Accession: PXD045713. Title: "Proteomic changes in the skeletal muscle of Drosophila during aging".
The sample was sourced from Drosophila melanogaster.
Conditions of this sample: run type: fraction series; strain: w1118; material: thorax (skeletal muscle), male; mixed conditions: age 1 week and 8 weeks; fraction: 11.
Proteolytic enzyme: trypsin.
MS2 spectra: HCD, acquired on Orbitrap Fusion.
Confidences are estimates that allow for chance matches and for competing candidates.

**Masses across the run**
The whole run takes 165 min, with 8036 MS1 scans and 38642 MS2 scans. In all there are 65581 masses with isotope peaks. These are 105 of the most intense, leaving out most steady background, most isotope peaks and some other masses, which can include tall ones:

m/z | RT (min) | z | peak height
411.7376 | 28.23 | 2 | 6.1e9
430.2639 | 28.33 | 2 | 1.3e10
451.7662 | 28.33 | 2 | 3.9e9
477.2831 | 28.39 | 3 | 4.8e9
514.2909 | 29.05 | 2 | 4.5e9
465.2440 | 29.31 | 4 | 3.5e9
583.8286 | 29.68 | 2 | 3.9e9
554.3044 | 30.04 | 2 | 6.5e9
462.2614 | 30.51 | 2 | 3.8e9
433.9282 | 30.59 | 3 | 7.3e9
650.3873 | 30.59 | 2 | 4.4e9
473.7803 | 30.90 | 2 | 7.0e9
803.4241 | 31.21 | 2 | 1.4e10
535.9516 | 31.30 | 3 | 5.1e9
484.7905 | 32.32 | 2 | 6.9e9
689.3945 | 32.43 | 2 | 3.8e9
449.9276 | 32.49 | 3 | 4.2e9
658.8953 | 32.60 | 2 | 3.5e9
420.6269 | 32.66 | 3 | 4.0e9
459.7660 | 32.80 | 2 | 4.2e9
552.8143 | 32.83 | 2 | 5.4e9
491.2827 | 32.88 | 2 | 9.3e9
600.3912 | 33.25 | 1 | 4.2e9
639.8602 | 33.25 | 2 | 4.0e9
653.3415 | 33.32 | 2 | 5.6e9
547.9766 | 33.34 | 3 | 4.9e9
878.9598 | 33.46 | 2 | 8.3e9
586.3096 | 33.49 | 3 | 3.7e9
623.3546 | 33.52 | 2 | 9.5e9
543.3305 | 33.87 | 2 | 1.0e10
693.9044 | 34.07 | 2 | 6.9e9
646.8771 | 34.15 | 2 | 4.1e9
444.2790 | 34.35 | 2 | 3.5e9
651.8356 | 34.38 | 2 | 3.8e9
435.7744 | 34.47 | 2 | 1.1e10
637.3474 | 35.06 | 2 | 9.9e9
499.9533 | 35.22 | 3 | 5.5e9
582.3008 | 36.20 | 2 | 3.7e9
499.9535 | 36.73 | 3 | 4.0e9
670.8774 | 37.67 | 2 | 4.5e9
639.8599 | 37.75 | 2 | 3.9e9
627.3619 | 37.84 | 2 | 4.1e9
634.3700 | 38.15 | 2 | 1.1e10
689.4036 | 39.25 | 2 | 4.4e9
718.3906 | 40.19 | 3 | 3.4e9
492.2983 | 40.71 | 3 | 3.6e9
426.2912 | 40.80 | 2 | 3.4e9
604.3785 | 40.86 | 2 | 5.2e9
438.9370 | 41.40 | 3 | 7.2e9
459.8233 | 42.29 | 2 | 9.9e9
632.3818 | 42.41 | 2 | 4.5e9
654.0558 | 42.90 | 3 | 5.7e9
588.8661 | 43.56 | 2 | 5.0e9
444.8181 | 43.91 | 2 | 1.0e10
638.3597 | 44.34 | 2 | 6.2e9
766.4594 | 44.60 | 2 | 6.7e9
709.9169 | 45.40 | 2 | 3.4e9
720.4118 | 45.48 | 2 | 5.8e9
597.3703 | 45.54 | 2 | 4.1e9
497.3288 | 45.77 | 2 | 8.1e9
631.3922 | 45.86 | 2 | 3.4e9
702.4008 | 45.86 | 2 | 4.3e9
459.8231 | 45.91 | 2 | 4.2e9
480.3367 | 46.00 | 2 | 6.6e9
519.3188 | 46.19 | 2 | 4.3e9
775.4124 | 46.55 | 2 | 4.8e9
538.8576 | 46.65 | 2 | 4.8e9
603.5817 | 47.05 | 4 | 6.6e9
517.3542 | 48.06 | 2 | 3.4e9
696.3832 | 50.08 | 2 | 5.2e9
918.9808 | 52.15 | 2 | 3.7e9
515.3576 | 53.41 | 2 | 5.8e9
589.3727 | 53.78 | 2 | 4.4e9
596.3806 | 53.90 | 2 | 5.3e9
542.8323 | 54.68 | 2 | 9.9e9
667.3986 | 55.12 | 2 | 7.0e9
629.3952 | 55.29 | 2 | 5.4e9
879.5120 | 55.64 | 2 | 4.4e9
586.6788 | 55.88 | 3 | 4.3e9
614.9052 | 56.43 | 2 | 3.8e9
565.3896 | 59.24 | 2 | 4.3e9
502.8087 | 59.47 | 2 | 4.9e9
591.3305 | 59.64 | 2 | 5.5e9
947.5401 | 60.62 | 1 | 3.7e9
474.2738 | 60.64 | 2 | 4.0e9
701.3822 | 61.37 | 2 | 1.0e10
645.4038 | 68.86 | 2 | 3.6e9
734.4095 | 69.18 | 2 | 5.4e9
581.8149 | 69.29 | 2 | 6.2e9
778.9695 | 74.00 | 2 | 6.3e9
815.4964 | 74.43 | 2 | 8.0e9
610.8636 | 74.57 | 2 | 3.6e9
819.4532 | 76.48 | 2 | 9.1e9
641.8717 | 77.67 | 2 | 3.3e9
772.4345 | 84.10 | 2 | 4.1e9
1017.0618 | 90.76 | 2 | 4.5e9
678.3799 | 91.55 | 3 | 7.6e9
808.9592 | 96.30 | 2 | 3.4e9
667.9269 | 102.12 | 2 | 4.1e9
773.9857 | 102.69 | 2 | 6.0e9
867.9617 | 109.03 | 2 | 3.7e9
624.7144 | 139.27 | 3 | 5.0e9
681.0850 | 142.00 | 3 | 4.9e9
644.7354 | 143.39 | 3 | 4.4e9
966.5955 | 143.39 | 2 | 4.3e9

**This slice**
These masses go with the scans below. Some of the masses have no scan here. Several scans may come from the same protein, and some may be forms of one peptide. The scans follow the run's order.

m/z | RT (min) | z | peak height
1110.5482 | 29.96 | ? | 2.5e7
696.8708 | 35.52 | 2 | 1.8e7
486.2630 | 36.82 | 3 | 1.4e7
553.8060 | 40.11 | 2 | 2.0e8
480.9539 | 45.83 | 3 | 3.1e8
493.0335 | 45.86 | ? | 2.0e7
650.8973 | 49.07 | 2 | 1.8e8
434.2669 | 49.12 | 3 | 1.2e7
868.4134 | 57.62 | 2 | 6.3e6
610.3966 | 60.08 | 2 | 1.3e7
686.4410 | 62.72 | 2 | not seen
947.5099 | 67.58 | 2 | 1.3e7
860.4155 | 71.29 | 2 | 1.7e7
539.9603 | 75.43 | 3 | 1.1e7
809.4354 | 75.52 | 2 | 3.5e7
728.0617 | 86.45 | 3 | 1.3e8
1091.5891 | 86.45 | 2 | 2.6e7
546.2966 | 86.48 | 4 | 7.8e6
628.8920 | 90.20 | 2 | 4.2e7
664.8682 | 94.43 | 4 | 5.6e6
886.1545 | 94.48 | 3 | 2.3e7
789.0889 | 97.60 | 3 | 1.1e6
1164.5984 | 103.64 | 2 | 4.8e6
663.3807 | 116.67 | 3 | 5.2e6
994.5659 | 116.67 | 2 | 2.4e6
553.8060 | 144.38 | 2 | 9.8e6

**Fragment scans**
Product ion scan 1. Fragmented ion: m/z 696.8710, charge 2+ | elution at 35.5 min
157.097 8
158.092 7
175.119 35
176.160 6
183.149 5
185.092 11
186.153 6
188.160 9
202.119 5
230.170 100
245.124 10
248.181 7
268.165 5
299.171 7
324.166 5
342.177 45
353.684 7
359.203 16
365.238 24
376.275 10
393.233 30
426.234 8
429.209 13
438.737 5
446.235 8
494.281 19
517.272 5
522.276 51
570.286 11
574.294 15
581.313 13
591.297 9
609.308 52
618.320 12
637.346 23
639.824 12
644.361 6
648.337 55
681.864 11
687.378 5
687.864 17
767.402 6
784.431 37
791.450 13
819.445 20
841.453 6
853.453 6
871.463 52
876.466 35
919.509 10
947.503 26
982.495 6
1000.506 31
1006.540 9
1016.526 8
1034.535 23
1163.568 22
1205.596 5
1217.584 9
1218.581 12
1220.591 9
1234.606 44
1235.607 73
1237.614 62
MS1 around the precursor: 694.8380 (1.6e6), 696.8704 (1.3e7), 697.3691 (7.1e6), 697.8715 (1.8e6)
Fragment annotation:
mz,ion
175.119,y1
359.203,y3
446.235,y4
517.272,y5
574.294,y6
687.378,y7
784.431,y8
871.463,y9
1000.506,y10
393.233,b1
522.276,b2
609.308,b3
819.445,b5
876.466,b6
947.503,b7
1034.535,b8
158.092,y1-NH3
245.124,y2-NH3
342.177,y3-NH3
429.209,y4-NH3
767.402,y8-NH3
853.453,y9-H2O
982.495,y10-H2O
591.297,b3-H2O
1016.526,b8-H2O
365.238,a1
494.281,a2
581.313,a3
791.450,a5
919.509,a7
1006.540,a8
687.864,precursor-H2O++
157.097,int SP-CO
185.092,int SP
268.165,int PIG
426.234,int PIGAS
230.170,whole tag
Best candidate: [TMT6plex]-YESPIGASPSR [99%]
Protein: Uncoordinated 115a, isoform B (Unc-115a, E1JIH3)

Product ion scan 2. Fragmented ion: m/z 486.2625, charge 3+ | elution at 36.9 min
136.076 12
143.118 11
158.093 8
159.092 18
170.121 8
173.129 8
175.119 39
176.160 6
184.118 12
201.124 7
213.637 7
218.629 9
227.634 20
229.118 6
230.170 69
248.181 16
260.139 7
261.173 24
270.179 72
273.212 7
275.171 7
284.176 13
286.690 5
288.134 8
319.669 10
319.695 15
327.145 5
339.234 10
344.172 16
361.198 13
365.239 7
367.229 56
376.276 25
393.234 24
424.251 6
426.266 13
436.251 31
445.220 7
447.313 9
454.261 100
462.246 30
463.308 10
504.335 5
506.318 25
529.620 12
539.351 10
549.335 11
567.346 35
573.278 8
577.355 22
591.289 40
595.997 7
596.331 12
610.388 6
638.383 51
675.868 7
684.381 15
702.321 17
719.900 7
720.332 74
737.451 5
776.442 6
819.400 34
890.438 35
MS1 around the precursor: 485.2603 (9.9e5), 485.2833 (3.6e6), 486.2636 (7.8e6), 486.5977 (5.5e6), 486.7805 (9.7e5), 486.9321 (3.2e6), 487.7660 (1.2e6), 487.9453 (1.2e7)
Fragment annotation:
mz,ion
175.119,y1
361.198,y2
462.246,y3
591.289,y4
720.332,y5
819.400,y6
890.438,y7
367.229,b1
184.118,b1++
454.261,b2
227.634,b2++
567.346,b3
284.176,b3++
638.383,b4
319.695,b4++
737.451,b5
158.093,y1-NH3
344.172,y2-NH3
445.220,y3-NH3
573.278,y4-H2O
702.321,y5-H2O
436.251,b2-H2O
218.629,b2-H2O++
549.335,b3-H2O
275.171,b3-H2O++
339.234,a1
426.266,a2
539.351,a3
610.388,a4
173.129,int SI-CO
201.124,int SI
229.118,int VE
260.139,int TW-CO
288.134,int TW
159.092,immonium W
230.170,whole tag
Best candidate: [TMT6plex]-HSIAVEETWR [99%]
Protein: Uncharacterized protein, isoform A (CG9487, A8DYY0)

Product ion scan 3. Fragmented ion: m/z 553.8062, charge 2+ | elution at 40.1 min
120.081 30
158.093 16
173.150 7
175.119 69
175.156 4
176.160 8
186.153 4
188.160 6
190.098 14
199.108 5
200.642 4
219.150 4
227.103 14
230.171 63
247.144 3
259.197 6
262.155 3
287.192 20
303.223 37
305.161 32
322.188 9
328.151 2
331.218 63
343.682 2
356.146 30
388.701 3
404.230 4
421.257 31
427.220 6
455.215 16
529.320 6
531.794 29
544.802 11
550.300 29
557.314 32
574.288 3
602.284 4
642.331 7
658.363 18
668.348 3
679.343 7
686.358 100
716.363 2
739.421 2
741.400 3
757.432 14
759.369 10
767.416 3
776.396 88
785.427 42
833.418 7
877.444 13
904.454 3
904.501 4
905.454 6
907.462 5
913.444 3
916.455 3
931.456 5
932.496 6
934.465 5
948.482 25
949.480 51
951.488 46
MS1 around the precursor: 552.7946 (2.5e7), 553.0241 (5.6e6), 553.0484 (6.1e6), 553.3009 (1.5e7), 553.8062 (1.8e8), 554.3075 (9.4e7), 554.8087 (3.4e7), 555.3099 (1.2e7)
Fragment annotation:
mz,ion
175.119,y1
322.188,y2
421.257,y3
550.300,y4
679.343,y5
776.396,y6
388.701,y6++
331.218,b1
557.314,b3
686.358,b4
785.427,b5
932.496,b6
158.093,y1-NH3
305.161,y2-NH3
404.230,y3-NH3
759.369,y6-NH3
668.348,b4-H2O
767.416,b5-H2O
303.223,a1
529.320,a3
658.363,a4
757.432,a5
904.501,a6
544.802,precursor-H2O++
199.108,int PE-CO
219.150,int VF-CO
227.103,int PE
247.144,int VF
356.146,int PEE
455.215,int PEEV
602.284,int PEEVF
120.081,immonium F
230.171,whole tag
Best candidate: [TMT6plex]-TPEEVFR [99%]
Protein: Ryanodine receptor (RyR, Q24498)

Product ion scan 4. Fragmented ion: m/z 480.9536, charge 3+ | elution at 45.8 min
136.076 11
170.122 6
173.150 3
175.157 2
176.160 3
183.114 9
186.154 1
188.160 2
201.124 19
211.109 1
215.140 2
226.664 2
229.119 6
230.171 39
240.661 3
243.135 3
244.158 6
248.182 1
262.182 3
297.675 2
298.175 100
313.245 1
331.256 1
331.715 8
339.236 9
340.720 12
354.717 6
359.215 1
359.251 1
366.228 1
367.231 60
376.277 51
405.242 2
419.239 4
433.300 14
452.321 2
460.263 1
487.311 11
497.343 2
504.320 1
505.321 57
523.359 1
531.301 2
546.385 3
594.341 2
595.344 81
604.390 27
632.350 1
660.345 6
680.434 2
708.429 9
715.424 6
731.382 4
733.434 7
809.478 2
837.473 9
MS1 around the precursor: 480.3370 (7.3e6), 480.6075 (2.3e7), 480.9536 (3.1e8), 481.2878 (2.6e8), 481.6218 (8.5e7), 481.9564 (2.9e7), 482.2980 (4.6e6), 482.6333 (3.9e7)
Fragment annotation:
mz,ion
376.277,y1
505.321,y2
604.390,y3
733.434,y4
367.231,b1
240.661,b2++
595.344,b3
298.175,b3++
708.429,b4
354.717,b4++
837.473,b5
419.239,b5++
359.251,y1-NH3
487.311,y2-H2O
244.158,y2-H2O++
715.424,y4-H2O
339.236,a1
452.321,a2
680.434,a4
809.478,a5
201.124,int ID-CO
215.140,int IE-CO
229.119,int ID
243.135,int IE
230.171,whole tag
Best candidate: [TMT6plex]-HIDIEVEK[TMT6plex] [99%]
Protein: Spaetzle-processing enzyme (SPE, Q9VCJ8)

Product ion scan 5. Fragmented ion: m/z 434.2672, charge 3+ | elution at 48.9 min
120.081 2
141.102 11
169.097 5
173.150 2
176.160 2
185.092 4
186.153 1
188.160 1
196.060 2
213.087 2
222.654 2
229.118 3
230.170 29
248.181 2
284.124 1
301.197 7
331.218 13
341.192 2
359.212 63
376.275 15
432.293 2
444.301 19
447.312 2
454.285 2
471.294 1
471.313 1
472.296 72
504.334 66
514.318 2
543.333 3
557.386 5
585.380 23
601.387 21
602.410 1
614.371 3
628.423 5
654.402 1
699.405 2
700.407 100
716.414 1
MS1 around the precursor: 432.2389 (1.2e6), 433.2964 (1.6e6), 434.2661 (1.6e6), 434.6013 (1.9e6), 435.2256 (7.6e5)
Fragment annotation:
mz,ion
376.275,y1
504.334,y3
601.387,y4
301.197,y4++
716.414,y5
359.212,b1
472.296,b2
585.380,b3
700.407,b4
454.285,b2-H2O
331.218,a1
444.301,a2
557.386,a3
141.102,int PA-CO
169.097,int PA
185.092,int DP-CO
213.087,int DP
229.118,int ID
284.124,int DPA
230.170,whole tag
Best candidate: [TMT6plex]-EIIDPAGK[TMT6plex] [98%]
Protein: Ryanodine receptor (RyR, Q24498)

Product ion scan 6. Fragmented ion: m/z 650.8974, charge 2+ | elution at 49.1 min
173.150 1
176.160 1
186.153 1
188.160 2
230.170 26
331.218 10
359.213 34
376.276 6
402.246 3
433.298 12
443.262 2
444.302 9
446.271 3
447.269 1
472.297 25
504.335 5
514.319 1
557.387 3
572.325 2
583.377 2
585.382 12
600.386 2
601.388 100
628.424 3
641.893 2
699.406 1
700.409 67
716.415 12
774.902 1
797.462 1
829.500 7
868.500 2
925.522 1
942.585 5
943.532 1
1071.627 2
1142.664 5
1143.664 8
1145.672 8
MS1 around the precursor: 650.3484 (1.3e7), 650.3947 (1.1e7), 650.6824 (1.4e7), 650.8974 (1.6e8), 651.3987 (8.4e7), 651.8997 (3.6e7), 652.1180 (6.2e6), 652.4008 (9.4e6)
The same neutral mass as scan 5, in a different charge state and at about the same time. Recurring here: scan 5's b1, b2, b3, b4, y1, y3, y4 and y5.
Fragment annotation:
mz,ion
376.276,y1
433.298,y2
504.335,y3
601.388,y4
716.415,y5
829.500,y6
942.585,y7
359.213,b1
472.297,b2
585.382,b3
700.409,b4
797.462,b5
868.500,b6
925.522,b7
583.377,y4-H2O
331.218,a1
444.302,a2
557.387,a3
641.893,precursor-H2O++
230.170,whole tag
Best candidate: [TMT6plex]-EIIDPAGK[TMT6plex] [99%]
Protein: Ryanodine receptor (RyR, Q24498)

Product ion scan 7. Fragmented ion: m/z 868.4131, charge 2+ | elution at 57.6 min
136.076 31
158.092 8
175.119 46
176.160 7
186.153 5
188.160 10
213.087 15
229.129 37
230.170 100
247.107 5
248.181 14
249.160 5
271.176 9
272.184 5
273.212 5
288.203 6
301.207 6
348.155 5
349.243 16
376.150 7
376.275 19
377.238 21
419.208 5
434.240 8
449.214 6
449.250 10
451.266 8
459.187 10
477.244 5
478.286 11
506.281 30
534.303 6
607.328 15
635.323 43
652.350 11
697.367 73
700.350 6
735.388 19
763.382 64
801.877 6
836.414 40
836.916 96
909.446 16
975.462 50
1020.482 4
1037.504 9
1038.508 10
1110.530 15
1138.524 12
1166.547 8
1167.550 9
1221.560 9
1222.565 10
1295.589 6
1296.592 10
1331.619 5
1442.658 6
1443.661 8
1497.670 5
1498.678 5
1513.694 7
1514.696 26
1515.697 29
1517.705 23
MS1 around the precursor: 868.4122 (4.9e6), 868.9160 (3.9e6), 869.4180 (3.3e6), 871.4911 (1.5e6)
Fragment annotation:
mz,ion
175.119,y1
288.203,y2
451.266,y3
377.238,b1
506.281,b2
635.323,b3
763.382,b4
975.462,b6
1138.524,b7
158.092,y1-NH3
271.176,y2-NH3
434.240,y3-NH3
534.303,y4-CH4SO
697.367,y5-CH4SO
909.446,y7-CH4SO
1037.504,y8-CH4SO
1166.547,y9-CH4SO
1295.589,y10-CH4SO
1221.560,b8-CH4SO
349.243,a1
478.286,a2
607.328,a3
735.388,a4
1110.530,a7
836.414,precursor-CH4SO++
376.150,int PDY
136.076,immonium Y
230.170,whole tag
1038.508,y8-CH4SO 13C
1167.550,y9-CH4SO 13C
1222.565,b8-CH4SO 13C
1296.592,y10-CH4SO 13C
Best candidate: [TMT6plex]-FEEQPDYM[Oxidation]YLR [99%]
Protein: Casein kinase I isoform alpha (CkIalpha, P54367)

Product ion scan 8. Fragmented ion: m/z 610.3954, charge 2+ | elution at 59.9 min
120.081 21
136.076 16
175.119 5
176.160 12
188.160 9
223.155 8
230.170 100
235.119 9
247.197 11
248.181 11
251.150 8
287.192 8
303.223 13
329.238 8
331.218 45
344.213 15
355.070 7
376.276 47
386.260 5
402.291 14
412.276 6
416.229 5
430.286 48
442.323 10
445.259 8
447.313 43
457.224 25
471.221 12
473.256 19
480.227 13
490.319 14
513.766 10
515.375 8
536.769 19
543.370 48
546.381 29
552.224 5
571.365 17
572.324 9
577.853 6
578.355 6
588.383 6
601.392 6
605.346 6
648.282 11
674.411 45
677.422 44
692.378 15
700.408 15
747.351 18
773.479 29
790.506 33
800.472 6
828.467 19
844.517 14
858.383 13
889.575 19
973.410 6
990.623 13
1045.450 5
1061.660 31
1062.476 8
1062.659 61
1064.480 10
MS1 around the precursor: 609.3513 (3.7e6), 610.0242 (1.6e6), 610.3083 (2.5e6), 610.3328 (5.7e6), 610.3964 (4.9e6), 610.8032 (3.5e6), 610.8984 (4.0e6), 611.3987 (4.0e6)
Fragment annotation:
mz,ion
376.276,y1
447.313,y2
546.381,y3
677.422,y4
790.506,y5
889.575,y6
331.218,b1
430.286,b2
543.370,b3
674.411,b4
773.479,b5
844.517,b6
412.276,b2-H2O
303.223,a1
402.291,a2
515.375,a3
601.392,precursor-H2O++
230.170,whole tag
Best candidate: [TMT6plex]-TVIMVAK[TMT6plex] [99%]
Protein: Glutathione S-transferase D2 (GstD2, Q9VG98) (or a close relative)

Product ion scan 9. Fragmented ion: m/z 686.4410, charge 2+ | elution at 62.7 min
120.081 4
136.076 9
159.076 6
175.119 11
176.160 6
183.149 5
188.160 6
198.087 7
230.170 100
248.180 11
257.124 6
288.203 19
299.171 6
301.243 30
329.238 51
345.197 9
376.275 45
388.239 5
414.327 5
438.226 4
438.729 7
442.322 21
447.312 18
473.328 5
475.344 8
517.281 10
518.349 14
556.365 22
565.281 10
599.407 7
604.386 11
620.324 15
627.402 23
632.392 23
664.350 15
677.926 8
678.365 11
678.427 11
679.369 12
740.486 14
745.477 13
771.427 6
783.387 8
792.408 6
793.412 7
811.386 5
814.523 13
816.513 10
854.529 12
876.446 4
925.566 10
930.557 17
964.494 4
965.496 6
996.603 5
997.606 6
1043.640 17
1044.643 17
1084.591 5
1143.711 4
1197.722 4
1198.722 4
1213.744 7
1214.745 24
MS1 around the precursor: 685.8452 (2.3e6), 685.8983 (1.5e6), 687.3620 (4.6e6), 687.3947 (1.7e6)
Fragment annotation:
mz,ion
376.275,y1
447.312,y2
518.349,y3
632.392,y4
745.477,y5
816.513,y6
930.557,y7
1043.640,y8
329.238,b1
442.322,b2
556.365,b3
627.402,b4
740.486,b5
854.529,b6
925.566,b7
996.603,b8
301.243,a1
414.327,a2
599.407,a4
677.926,precursor-NH3++
257.124,int NAA
299.171,int INA
230.170,whole tag
678.427,precursor-NH3++ 13C
997.606,b8 13C
1044.643,y8 13C
Best candidate: [TMT6plex]-VINALNAAK[TMT6plex] [99%]
Protein: Cation-transporting ATPase (anne, A8DZ26)

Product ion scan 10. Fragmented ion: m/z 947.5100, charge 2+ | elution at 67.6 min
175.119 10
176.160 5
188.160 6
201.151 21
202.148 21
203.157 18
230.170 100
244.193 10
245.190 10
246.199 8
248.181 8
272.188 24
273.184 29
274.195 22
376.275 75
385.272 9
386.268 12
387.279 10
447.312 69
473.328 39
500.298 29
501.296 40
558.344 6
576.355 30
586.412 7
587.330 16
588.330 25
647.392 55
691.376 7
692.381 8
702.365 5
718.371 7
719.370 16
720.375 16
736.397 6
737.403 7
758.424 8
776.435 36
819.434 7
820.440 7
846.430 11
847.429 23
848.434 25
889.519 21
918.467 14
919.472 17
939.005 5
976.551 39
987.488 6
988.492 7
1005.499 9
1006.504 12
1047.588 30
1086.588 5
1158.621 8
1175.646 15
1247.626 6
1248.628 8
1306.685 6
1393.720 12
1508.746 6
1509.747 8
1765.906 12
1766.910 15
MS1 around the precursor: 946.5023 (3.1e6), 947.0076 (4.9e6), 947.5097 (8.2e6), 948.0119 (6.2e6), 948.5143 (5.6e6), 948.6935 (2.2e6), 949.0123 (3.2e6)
Fragment annotation:
mz,ion
376.275,y1
447.312,y2
576.355,y3
647.392,y4
776.435,y5
889.519,y6
976.551,y7
1047.588,y8
558.344,y3-H2O
758.424,y5-H2O
1248.628,y10-NH3
230.170,whole tag
Best candidate: [TMT6plex]-AQEAAM[Oxidation]ASIEAEAK[TMT6plex] [90%]
Protein: Ryanodine receptor (RyR, Q24498)

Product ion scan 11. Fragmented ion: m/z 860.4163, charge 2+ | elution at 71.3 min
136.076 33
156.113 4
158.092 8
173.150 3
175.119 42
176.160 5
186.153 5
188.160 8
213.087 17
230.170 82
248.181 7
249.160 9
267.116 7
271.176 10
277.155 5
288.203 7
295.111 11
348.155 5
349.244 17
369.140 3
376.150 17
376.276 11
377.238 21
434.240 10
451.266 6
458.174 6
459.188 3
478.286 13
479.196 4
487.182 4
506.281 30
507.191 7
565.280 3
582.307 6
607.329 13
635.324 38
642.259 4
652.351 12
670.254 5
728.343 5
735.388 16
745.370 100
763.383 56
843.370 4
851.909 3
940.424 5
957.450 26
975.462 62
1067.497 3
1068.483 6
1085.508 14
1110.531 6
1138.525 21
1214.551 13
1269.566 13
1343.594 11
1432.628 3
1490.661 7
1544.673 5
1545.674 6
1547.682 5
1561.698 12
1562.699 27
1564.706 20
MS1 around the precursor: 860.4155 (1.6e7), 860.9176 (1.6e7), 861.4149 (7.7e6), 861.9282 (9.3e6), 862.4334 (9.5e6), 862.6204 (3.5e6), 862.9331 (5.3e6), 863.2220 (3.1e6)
Compared with scan 7, this peptide measures about 15.99 Da lighter. Recurring here: scan 7's b2, b3, b4, b6, b7, y1, y2 and y3.
Fragment annotation:
mz,ion
175.119,y1
288.203,y2
451.266,y3
582.307,y4
745.370,y5
957.450,y7
1085.508,y8
1214.551,y9
1343.594,y10
377.238,b1
506.281,b2
635.324,b3
763.383,b4
975.462,b6
1138.525,b7
1269.566,b8
1432.628,b9
158.092,y1-NH3
271.176,y2-NH3
434.240,y3-NH3
565.280,y4-NH3
728.343,y5-NH3
843.370,y6-NH3
940.424,y7-NH3
1067.497,y8-H2O
1068.483,y8-NH3
349.244,a1
478.286,a2
607.329,a3
735.388,a4
1110.531,a7
851.909,precursor-NH3++
213.087,int PD
249.160,int YL-CO
267.116,int YM-CO
277.155,int YL
295.111,int YM
376.150,int PDY
458.174,int YMY
507.191,int PDYM
670.254,int PDYMY
136.076,immonium Y
230.170,whole tag
Best candidate: [TMT6plex]-FEEQPDYMYLR [99%]
Protein: Casein kinase I isoform alpha (CkIalpha, P54367)

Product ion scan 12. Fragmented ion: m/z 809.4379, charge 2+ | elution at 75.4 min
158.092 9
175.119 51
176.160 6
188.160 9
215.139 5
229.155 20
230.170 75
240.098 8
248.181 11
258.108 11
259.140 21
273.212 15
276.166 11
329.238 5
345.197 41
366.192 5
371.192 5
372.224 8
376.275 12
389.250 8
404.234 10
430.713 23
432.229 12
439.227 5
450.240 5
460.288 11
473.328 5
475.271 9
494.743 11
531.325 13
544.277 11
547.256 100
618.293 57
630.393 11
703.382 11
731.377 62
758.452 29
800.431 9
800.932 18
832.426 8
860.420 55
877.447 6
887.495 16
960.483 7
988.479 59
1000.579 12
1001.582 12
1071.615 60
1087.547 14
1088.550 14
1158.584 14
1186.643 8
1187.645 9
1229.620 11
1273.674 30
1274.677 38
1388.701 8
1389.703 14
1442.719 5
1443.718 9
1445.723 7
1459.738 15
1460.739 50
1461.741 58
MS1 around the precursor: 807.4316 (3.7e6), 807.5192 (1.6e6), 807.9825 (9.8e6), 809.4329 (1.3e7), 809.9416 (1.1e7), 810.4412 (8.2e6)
Fragment annotation:
mz,ion
175.119,y1
276.166,y2
389.250,y3
460.288,y4
531.325,y5
630.393,y6
758.452,y7
887.495,y8
1000.579,y9
1071.615,y10
1186.643,y11
1273.674,y12
345.197,b1
432.229,b2
547.256,b3
618.293,b4
731.377,b5
860.420,b6
988.479,b7
1087.547,b8
1158.584,b9
1229.620,b10
158.092,y1-NH3
259.140,y2-NH3
372.224,y3-NH3
404.234,a2
703.382,a5
832.426,a6
960.483,a7
800.431,precursor-H2O++
215.139,int LT
240.098,int EQ-H2O
258.108,int EQ
371.192,int LEQ
230.170,whole tag
1001.582,y9 13C
1088.550,b8 13C
1187.645,y11 13C
1274.677,y12 13C
Best candidate: [TMT6plex]-DSDALEQVAALTR [99%]
Protein: Extended synaptotagmin-like protein 2, isoform C (Esyt2, A0A0B4K6F9)

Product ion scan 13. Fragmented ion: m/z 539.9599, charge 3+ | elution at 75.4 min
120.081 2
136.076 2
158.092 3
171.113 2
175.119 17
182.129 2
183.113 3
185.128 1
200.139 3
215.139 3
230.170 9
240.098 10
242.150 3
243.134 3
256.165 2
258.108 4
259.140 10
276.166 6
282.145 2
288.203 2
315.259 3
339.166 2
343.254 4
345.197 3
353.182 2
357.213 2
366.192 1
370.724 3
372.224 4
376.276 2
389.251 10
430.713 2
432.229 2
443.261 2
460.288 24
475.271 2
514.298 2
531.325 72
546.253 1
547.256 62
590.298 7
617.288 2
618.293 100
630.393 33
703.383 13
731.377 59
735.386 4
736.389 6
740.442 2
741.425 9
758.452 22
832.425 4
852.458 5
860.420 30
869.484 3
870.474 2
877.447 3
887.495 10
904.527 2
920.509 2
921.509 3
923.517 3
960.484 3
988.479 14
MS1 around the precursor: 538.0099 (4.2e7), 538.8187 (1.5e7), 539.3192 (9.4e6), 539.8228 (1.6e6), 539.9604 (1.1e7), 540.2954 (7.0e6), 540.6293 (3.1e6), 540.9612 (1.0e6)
The same neutral mass as scan 12, in a different charge state and at about the same time. Recurring here: that scan's y1, y2, y3, y4, y5, y6, y7 and y8.
Fragment annotation:
mz,ion
175.119,y1
276.166,y2
389.251,y3
460.288,y4
531.325,y5
630.393,y6
758.452,y7
887.495,y8
345.197,b1
432.229,b2
547.256,b3
618.293,b4
731.377,b5
860.420,b6
988.479,b7
158.092,y1-NH3
259.140,y2-NH3
372.224,y3-NH3
443.261,y4-NH3
514.298,y5-NH3
740.442,y7-H2O
741.425,y7-NH3
370.724,y7-H2O++
869.484,y8-H2O
870.474,y8-NH3
590.298,a4
703.383,a5
832.425,a6
960.484,a7
171.113,int VA
185.128,int AL
215.139,int LT
240.098,int EQ-H2O
242.150,int VAA
243.134,int LE
256.165,int AAL
258.108,int EQ
357.213,int AALT
230.170,whole tag
Best candidate: [TMT6plex]-DSDALEQVAALTR [99%]
Protein: Extended synaptotagmin-like protein 2, isoform C (Esyt2, A0A0B4K6F9)

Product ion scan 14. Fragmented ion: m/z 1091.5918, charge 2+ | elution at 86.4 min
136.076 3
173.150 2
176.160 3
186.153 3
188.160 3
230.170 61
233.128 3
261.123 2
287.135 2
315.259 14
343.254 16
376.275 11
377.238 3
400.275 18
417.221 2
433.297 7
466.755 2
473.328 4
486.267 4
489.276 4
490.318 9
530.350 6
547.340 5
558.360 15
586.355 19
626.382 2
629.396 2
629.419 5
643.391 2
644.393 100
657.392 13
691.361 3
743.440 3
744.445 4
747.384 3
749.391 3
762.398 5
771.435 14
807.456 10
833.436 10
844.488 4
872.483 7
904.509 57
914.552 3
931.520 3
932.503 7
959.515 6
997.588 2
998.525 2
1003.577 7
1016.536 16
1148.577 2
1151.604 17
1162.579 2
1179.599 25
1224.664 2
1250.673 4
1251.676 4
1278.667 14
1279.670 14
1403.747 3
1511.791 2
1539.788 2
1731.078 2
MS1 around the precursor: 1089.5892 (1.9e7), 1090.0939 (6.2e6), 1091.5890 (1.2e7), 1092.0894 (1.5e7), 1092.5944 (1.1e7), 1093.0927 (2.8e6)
Fragment annotation:
mz,ion
376.275,y1
433.297,y2
490.318,y3
547.340,y4
644.393,y5
807.456,y6
904.509,y7
1003.577,y8
343.254,b1
400.275,b2
586.355,b3
657.392,b4
771.435,b5
872.483,b6
959.515,b7
1016.536,b8
1179.599,b9
1278.667,b10
998.525,b8-H2O
1162.579,b9-NH3
315.259,a1
558.360,a3
629.396,a4
743.440,a5
844.488,a6
931.520,a7
1151.604,a9
1250.673,a10
233.128,int PY-CO
261.123,int PY
287.135,int ANT
136.076,immonium Y
230.170,whole tag
1251.676,a10 13C
1279.670,b10 13C
Best candidate: [TMT6plex]-IGWANTSGYVPYPGGGK[TMT6plex] [99%]
Protein: Ryanodine receptor (RyR, Q24498)

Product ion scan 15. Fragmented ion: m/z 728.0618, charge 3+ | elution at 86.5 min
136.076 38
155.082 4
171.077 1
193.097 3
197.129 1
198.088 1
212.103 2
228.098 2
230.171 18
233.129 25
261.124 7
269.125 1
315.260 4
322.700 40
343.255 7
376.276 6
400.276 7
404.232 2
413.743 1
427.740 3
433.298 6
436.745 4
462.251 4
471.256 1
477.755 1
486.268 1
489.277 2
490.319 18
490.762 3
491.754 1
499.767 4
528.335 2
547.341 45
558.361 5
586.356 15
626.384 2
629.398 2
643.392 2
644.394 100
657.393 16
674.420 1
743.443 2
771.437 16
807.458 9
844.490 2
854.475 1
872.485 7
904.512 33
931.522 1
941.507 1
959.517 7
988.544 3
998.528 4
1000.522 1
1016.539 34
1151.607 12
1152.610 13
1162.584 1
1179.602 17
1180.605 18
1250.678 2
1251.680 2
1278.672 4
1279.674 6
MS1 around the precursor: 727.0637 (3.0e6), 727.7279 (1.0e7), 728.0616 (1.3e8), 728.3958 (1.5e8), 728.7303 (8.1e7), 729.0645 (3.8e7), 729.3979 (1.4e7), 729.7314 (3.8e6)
The same neutral mass as scan 14, in a different charge state and at about the same time. The peaks in common include scan 14's b10, y1, y2, y3, y4, y5, y6 and y7.
Fragment annotation:
mz,ion
376.276,y1
433.298,y2
490.319,y3
547.341,y4
644.394,y5
322.700,y5++
807.458,y6
404.232,y6++
904.512,y7
343.255,b1
400.276,b2
586.356,b3
657.393,b4
771.437,b5
872.485,b6
959.517,b7
1016.539,b8
1179.602,b9
1278.672,b10
854.475,b6-H2O
941.507,b7-H2O
998.528,b8-H2O
1162.584,b9-NH3
315.260,a1
558.361,a3
629.398,a4
743.443,a5
844.490,a6
931.522,a7
988.544,a8
1151.607,a9
1250.678,a10
155.082,int PG
197.129,int VP
212.103,int PGG
233.129,int PY-CO
261.124,int PY
269.125,int PGGG
136.076,immonium Y
230.171,whole tag
1152.610,a9 13C
1180.605,b9 13C
1251.680,a10 13C
1279.674,b10 13C
Best candidate: [TMT6plex]-IGWANTSGYVPYPGGGK[TMT6plex] [99%]
Protein: Ryanodine receptor (RyR, Q24498)

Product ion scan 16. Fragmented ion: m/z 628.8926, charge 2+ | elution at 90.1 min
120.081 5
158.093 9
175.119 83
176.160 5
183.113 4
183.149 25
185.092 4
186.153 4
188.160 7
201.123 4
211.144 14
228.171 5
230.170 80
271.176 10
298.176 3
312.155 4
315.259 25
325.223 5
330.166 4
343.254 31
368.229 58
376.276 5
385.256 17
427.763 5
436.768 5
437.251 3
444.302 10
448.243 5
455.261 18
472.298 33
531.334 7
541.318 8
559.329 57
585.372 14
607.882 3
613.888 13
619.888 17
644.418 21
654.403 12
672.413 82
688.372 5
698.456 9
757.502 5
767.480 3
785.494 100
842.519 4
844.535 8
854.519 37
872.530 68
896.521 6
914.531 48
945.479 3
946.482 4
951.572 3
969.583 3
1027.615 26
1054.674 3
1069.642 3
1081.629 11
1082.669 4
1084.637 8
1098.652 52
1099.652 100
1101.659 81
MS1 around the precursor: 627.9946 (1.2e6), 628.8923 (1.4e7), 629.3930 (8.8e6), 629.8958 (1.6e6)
Fragment annotation:
mz,ion
175.119,y1
385.256,y3
585.372,y5
698.456,y6
914.531,y8
343.254,b1
472.298,b2
559.329,b3
672.413,b4
785.494,b5
872.530,b6
969.583,b7
1082.669,b8
158.093,y1-NH3
271.176,y2-NH3
368.229,y3-NH3
455.261,y4-NH3
896.521,y8-H2O
541.318,b3-H2O
654.403,b4-H2O
767.480,b5-H2O
854.519,b6-H2O
951.572,b7-H2O
315.259,a1
444.302,a2
531.334,a3
644.418,a4
757.502,a5
844.535,a6
1054.674,a8
619.888,precursor-H2O++
183.113,int SI-H2O
183.149,int PI-CO
185.092,int SP
201.123,int SI
211.144,int PI
298.176,int LSP
312.155,int ESI-H2O
330.166,int ESI
230.170,whole tag
Best candidate: [TMT6plex]-LESILSPIR [99%]
Protein: GM02445p (Dmel\CG11679, Q9VXQ8)

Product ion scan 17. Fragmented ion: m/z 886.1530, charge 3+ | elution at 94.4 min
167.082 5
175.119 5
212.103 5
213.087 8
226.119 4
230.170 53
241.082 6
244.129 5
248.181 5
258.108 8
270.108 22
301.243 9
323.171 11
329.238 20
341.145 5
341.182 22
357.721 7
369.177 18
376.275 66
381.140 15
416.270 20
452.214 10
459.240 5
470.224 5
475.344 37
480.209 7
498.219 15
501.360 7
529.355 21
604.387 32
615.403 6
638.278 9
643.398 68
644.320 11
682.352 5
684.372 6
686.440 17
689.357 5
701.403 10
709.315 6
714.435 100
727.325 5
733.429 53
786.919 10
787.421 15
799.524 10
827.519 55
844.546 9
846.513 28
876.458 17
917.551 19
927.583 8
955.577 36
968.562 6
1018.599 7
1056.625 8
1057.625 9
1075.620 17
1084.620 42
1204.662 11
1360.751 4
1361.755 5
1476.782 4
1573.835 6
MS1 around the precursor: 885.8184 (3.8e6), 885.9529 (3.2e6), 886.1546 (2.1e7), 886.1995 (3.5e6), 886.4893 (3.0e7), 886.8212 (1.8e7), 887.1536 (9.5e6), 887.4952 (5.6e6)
Fragment annotation:
mz,ion
376.275,y1
475.344,y2
604.387,y3
733.429,y4
846.513,y5
917.551,y6
1018.599,y7
1075.620,y8
1204.662,y9
1360.751,y11
786.919,y13++
329.238,b1
416.270,b2
529.355,b3
643.398,b4
714.435,b5
827.519,b6
955.577,b7
1084.620,b8
301.243,a1
501.360,a3
615.403,a4
686.440,a5
799.524,a6
927.583,a7
1056.625,a8
213.087,int PD
258.108,int QE
270.108,int PDG
369.177,int PDGV
498.219,int PDGVE
230.170,whole tag
787.421,y13++ 13C
1057.625,a8 13C
1361.755,y11 13C
Best candidate: [TMT6plex]-VSLNALQEPDGVEGTAIEEVK[TMT6plex] [99%]
Protein: Ryanodine receptor (RyR, Q24498)

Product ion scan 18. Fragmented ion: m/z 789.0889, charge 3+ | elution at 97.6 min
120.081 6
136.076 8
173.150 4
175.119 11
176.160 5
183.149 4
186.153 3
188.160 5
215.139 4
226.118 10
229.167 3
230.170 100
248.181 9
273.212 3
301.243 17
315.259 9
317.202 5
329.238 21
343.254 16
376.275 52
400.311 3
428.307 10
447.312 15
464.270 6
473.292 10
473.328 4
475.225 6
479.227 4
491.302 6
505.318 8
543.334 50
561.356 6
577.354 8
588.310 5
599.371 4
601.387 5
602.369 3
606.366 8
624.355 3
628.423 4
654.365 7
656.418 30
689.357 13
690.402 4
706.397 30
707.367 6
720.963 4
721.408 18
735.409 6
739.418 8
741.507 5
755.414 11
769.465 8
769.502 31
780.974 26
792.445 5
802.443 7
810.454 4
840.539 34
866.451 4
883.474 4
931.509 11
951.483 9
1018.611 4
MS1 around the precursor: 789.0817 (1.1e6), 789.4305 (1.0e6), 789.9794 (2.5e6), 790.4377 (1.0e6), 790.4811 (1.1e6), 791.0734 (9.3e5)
Fragment annotation:
mz,ion
376.275,y1
505.318,y2
606.366,y3
735.409,y4
951.483,y6
317.202,b1
464.270,b2
577.354,b3
706.397,b4
931.509,b6
120.081,immonium F
230.170,whole tag
Best candidate: [TMT6plex]-SFIEPQLEQLSEETEK[TMT6plex] [99%]
Protein: Uncharacterized protein, isoform E (CG13811, M9PFQ9)

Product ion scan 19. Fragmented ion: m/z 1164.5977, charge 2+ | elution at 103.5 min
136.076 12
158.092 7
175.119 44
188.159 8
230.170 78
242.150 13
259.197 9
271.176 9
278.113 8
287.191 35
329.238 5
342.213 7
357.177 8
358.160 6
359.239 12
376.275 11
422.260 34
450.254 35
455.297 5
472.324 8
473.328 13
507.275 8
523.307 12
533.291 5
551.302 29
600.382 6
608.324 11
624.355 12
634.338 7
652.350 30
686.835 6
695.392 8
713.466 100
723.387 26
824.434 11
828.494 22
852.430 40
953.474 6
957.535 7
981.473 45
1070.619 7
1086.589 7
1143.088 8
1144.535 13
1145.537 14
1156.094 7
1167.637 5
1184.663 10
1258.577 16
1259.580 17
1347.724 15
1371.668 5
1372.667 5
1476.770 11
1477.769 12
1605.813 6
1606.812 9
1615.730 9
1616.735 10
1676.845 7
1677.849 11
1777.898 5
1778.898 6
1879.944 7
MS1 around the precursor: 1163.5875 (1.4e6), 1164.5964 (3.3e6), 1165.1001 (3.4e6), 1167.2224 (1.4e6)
Fragment annotation:
mz,ion
175.119,y1
359.239,y3
472.324,y4
600.382,y5
713.466,y6
828.494,y7
957.535,y8
1070.619,y9
1184.663,y10
1347.724,y11
1476.770,y12
1605.813,y13
1676.845,y14
1777.898,y15
287.191,b1
450.254,b2
551.302,b3
652.350,b4
723.387,b5
852.430,b6
981.473,b7
1144.535,b8
1258.577,b9
1371.668,b10
1615.730,b12
158.092,y1-NH3
271.176,y2-NH3
342.213,y3-NH3
455.297,y4-NH3
1167.637,y10-NH3
533.291,b3-H2O
634.338,b4-H2O
259.197,a1
422.260,a2
523.307,a3
624.355,a4
695.392,a5
824.434,a6
953.474,a7
1156.094,precursor-NH3++
242.150,int LQ
278.113,int YN
357.177,int NLE
358.160,int LED
136.076,immonium Y
230.170,whole tag
1145.537,b8 13C
1259.580,b9 13C
1372.667,b10 13C
1477.769,y12 13C
1606.812,y13 13C
1616.735,b12 13C
1677.849,y14 13C
1778.898,y15 13C
Best candidate: [TMT6plex]-GYTTAEEYNLEDLQIALR [99%]
Protein: GM02445p (Dmel\CG11679, Q9VXQ8)

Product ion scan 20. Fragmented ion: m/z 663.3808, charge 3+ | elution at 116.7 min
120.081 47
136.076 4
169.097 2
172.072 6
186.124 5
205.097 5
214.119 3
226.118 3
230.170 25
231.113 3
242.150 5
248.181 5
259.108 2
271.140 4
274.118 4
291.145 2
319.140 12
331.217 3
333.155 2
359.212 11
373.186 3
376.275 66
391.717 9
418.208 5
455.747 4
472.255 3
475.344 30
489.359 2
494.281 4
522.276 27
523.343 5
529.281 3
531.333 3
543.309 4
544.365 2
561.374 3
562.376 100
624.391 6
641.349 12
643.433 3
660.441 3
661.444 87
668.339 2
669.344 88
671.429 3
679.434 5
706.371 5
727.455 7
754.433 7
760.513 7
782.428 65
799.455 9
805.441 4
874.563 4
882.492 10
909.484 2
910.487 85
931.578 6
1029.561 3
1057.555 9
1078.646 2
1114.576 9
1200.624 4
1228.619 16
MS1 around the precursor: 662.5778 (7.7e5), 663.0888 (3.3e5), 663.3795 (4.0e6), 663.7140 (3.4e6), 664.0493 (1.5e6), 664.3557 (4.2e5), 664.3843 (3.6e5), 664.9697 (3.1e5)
Fragment annotation:
mz,ion
376.275,y1
475.344,y2
562.376,y3
661.444,y4
760.513,y5
874.563,y6
931.578,y7
1078.646,y8
359.212,b1
522.276,b2
669.344,b3
782.428,b4
910.487,b5
1057.555,b6
1114.576,b7
1228.619,b8
544.365,y3-H2O
643.433,y4-H2O
331.217,a1
494.281,a2
641.349,a3
754.433,a4
882.492,a5
1029.561,a6
1200.624,a8
172.072,int GN
186.124,int NV-CO
205.097,int FG
214.119,int NV
242.150,int LQ
271.140,int GNV
319.140,int FGN
333.155,int QFG
418.208,int FGNV
120.081,immonium F
136.076,immonium Y
230.170,whole tag
Best candidate: [TMT6plex]-EYFLQFGNVVSVK[TMT6plex] [99%]
Protein: Ribonucleoprotein RB97D (Rb97D, Q02926)

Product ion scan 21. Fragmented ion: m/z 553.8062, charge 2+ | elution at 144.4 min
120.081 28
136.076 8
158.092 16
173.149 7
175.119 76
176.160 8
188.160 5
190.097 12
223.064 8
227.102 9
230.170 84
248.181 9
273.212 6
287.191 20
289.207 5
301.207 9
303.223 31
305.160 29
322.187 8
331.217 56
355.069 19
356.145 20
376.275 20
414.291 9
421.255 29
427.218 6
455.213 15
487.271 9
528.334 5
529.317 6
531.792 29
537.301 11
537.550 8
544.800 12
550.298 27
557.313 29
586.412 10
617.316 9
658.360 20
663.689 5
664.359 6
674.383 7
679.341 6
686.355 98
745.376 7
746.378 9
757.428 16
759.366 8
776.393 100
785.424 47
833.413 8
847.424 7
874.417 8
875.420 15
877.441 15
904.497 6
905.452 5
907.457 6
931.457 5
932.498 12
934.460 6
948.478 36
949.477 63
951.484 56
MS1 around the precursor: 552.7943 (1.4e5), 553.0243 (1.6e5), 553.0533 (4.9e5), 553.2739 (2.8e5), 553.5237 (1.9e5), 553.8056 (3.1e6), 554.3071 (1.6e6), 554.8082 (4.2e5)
The same precursor as scan 3, but 104 min later. Shared peaks include that scan's b5, b6, y1, y2, y3, y4, y5 and y6.
Fragment annotation:
mz,ion
175.119,y1
322.187,y2
421.255,y3
550.298,y4
679.341,y5
776.393,y6
331.217,b1
557.313,b3
686.355,b4
785.424,b5
932.498,b6
158.092,y1-NH3
305.160,y2-NH3
759.366,y6-NH3
303.223,a1
529.317,a3
658.360,a4
757.428,a5
904.497,a6
544.800,precursor-H2O++
227.102,int PE
356.145,int PEE
455.213,int PEEV
120.081,immonium F
230.170,whole tag
Best candidate: [TMT6plex]-TPEEVFR [99%]
Protein: Ryanodine receptor (RyR, Q24498)

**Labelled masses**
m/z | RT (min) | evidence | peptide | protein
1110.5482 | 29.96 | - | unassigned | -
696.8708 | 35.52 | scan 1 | [TMT6plex]-YESPIGASPSR | Unc-115a
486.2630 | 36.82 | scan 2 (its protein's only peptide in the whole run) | [TMT6plex]-HSIAVEETWR | Uncharacterized protein, isoform A (A8DYY0) (rests on one peptide)
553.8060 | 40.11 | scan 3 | [TMT6plex]-TPEEVFR | RyR
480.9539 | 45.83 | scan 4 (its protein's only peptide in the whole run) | [TMT6plex]-HIDIEVEK[TMT6plex] | SPE (rests on one peptide)
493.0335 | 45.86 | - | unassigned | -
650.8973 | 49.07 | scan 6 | [TMT6plex]-EIIDPAGK[TMT6plex] | RyR
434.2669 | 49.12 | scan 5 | [TMT6plex]-EIIDPAGK[TMT6plex] | RyR
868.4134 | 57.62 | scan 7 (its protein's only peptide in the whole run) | [TMT6plex]-FEEQPDYM[Oxidation]YLR | CkIalpha (rests on one peptide)
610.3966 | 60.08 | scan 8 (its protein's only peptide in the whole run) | [TMT6plex]-TVIMVAK[TMT6plex] | GstD2 (or a close relative) (rests on one peptide)
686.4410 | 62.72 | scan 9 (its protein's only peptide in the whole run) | [TMT6plex]-VINALNAAK[TMT6plex] | anne (rests on one peptide)
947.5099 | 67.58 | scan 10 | [TMT6plex]-AQEAAM[Oxidation]ASIEAEAK[TMT6plex] | RyR
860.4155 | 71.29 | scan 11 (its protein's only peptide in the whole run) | [TMT6plex]-FEEQPDYMYLR | CkIalpha (rests on one peptide)
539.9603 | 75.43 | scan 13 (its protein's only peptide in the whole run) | [TMT6plex]-DSDALEQVAALTR | Esyt2 (rests on one peptide)
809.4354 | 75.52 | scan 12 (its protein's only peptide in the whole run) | [TMT6plex]-DSDALEQVAALTR | Esyt2 (rests on one peptide)
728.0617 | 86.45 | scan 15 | [TMT6plex]-IGWANTSGYVPYPGGGK[TMT6plex] | RyR
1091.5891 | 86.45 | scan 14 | [TMT6plex]-IGWANTSGYVPYPGGGK[TMT6plex] | RyR
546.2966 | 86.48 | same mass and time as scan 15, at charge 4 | [TMT6plex]-IGWANTSGYVPYPGGGK[TMT6plex] | RyR
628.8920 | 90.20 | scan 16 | [TMT6plex]-LESILSPIR | GM02445p (Q9VXQ8)
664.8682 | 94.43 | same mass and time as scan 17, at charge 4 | [TMT6plex]-VSLNALQEPDGVEGTAIEEVK[TMT6plex] | RyR
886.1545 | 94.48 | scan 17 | [TMT6plex]-VSLNALQEPDGVEGTAIEEVK[TMT6plex] | RyR
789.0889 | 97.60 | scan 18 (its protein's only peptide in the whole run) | [TMT6plex]-SFIEPQLEQLSEETEK[TMT6plex] | Uncharacterized protein, isoform E (M9PFQ9) (rests on one peptide)
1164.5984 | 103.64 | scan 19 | [TMT6plex]-GYTTAEEYNLEDLQIALR | GM02445p (Q9VXQ8)
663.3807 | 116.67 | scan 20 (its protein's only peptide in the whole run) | [TMT6plex]-EYFLQFGNVVSVK[TMT6plex] | Rb97D (rests on one peptide)
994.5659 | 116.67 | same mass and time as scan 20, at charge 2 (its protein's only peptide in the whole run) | [TMT6plex]-EYFLQFGNVVSVK[TMT6plex] | Rb97D (rests on one peptide)
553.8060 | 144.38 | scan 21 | [TMT6plex]-TPEEVFR | RyR

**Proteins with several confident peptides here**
- Scans 3, 5, 6, 10, 14, 15, 17 and 21: 5 peptides of Ryanodine receptor (RyR, Q24498). These scans cover residues 687-703, 2105-2125, 2156-2162, 4071-4078 and 4600-4613 of its 5127 residues.
- Scans 16 and 19: 2 peptides of GM02445p (Dmel\CG11679, Q9VXQ8). These scans cover residues 71-79 and 103-120 of its 420 residues.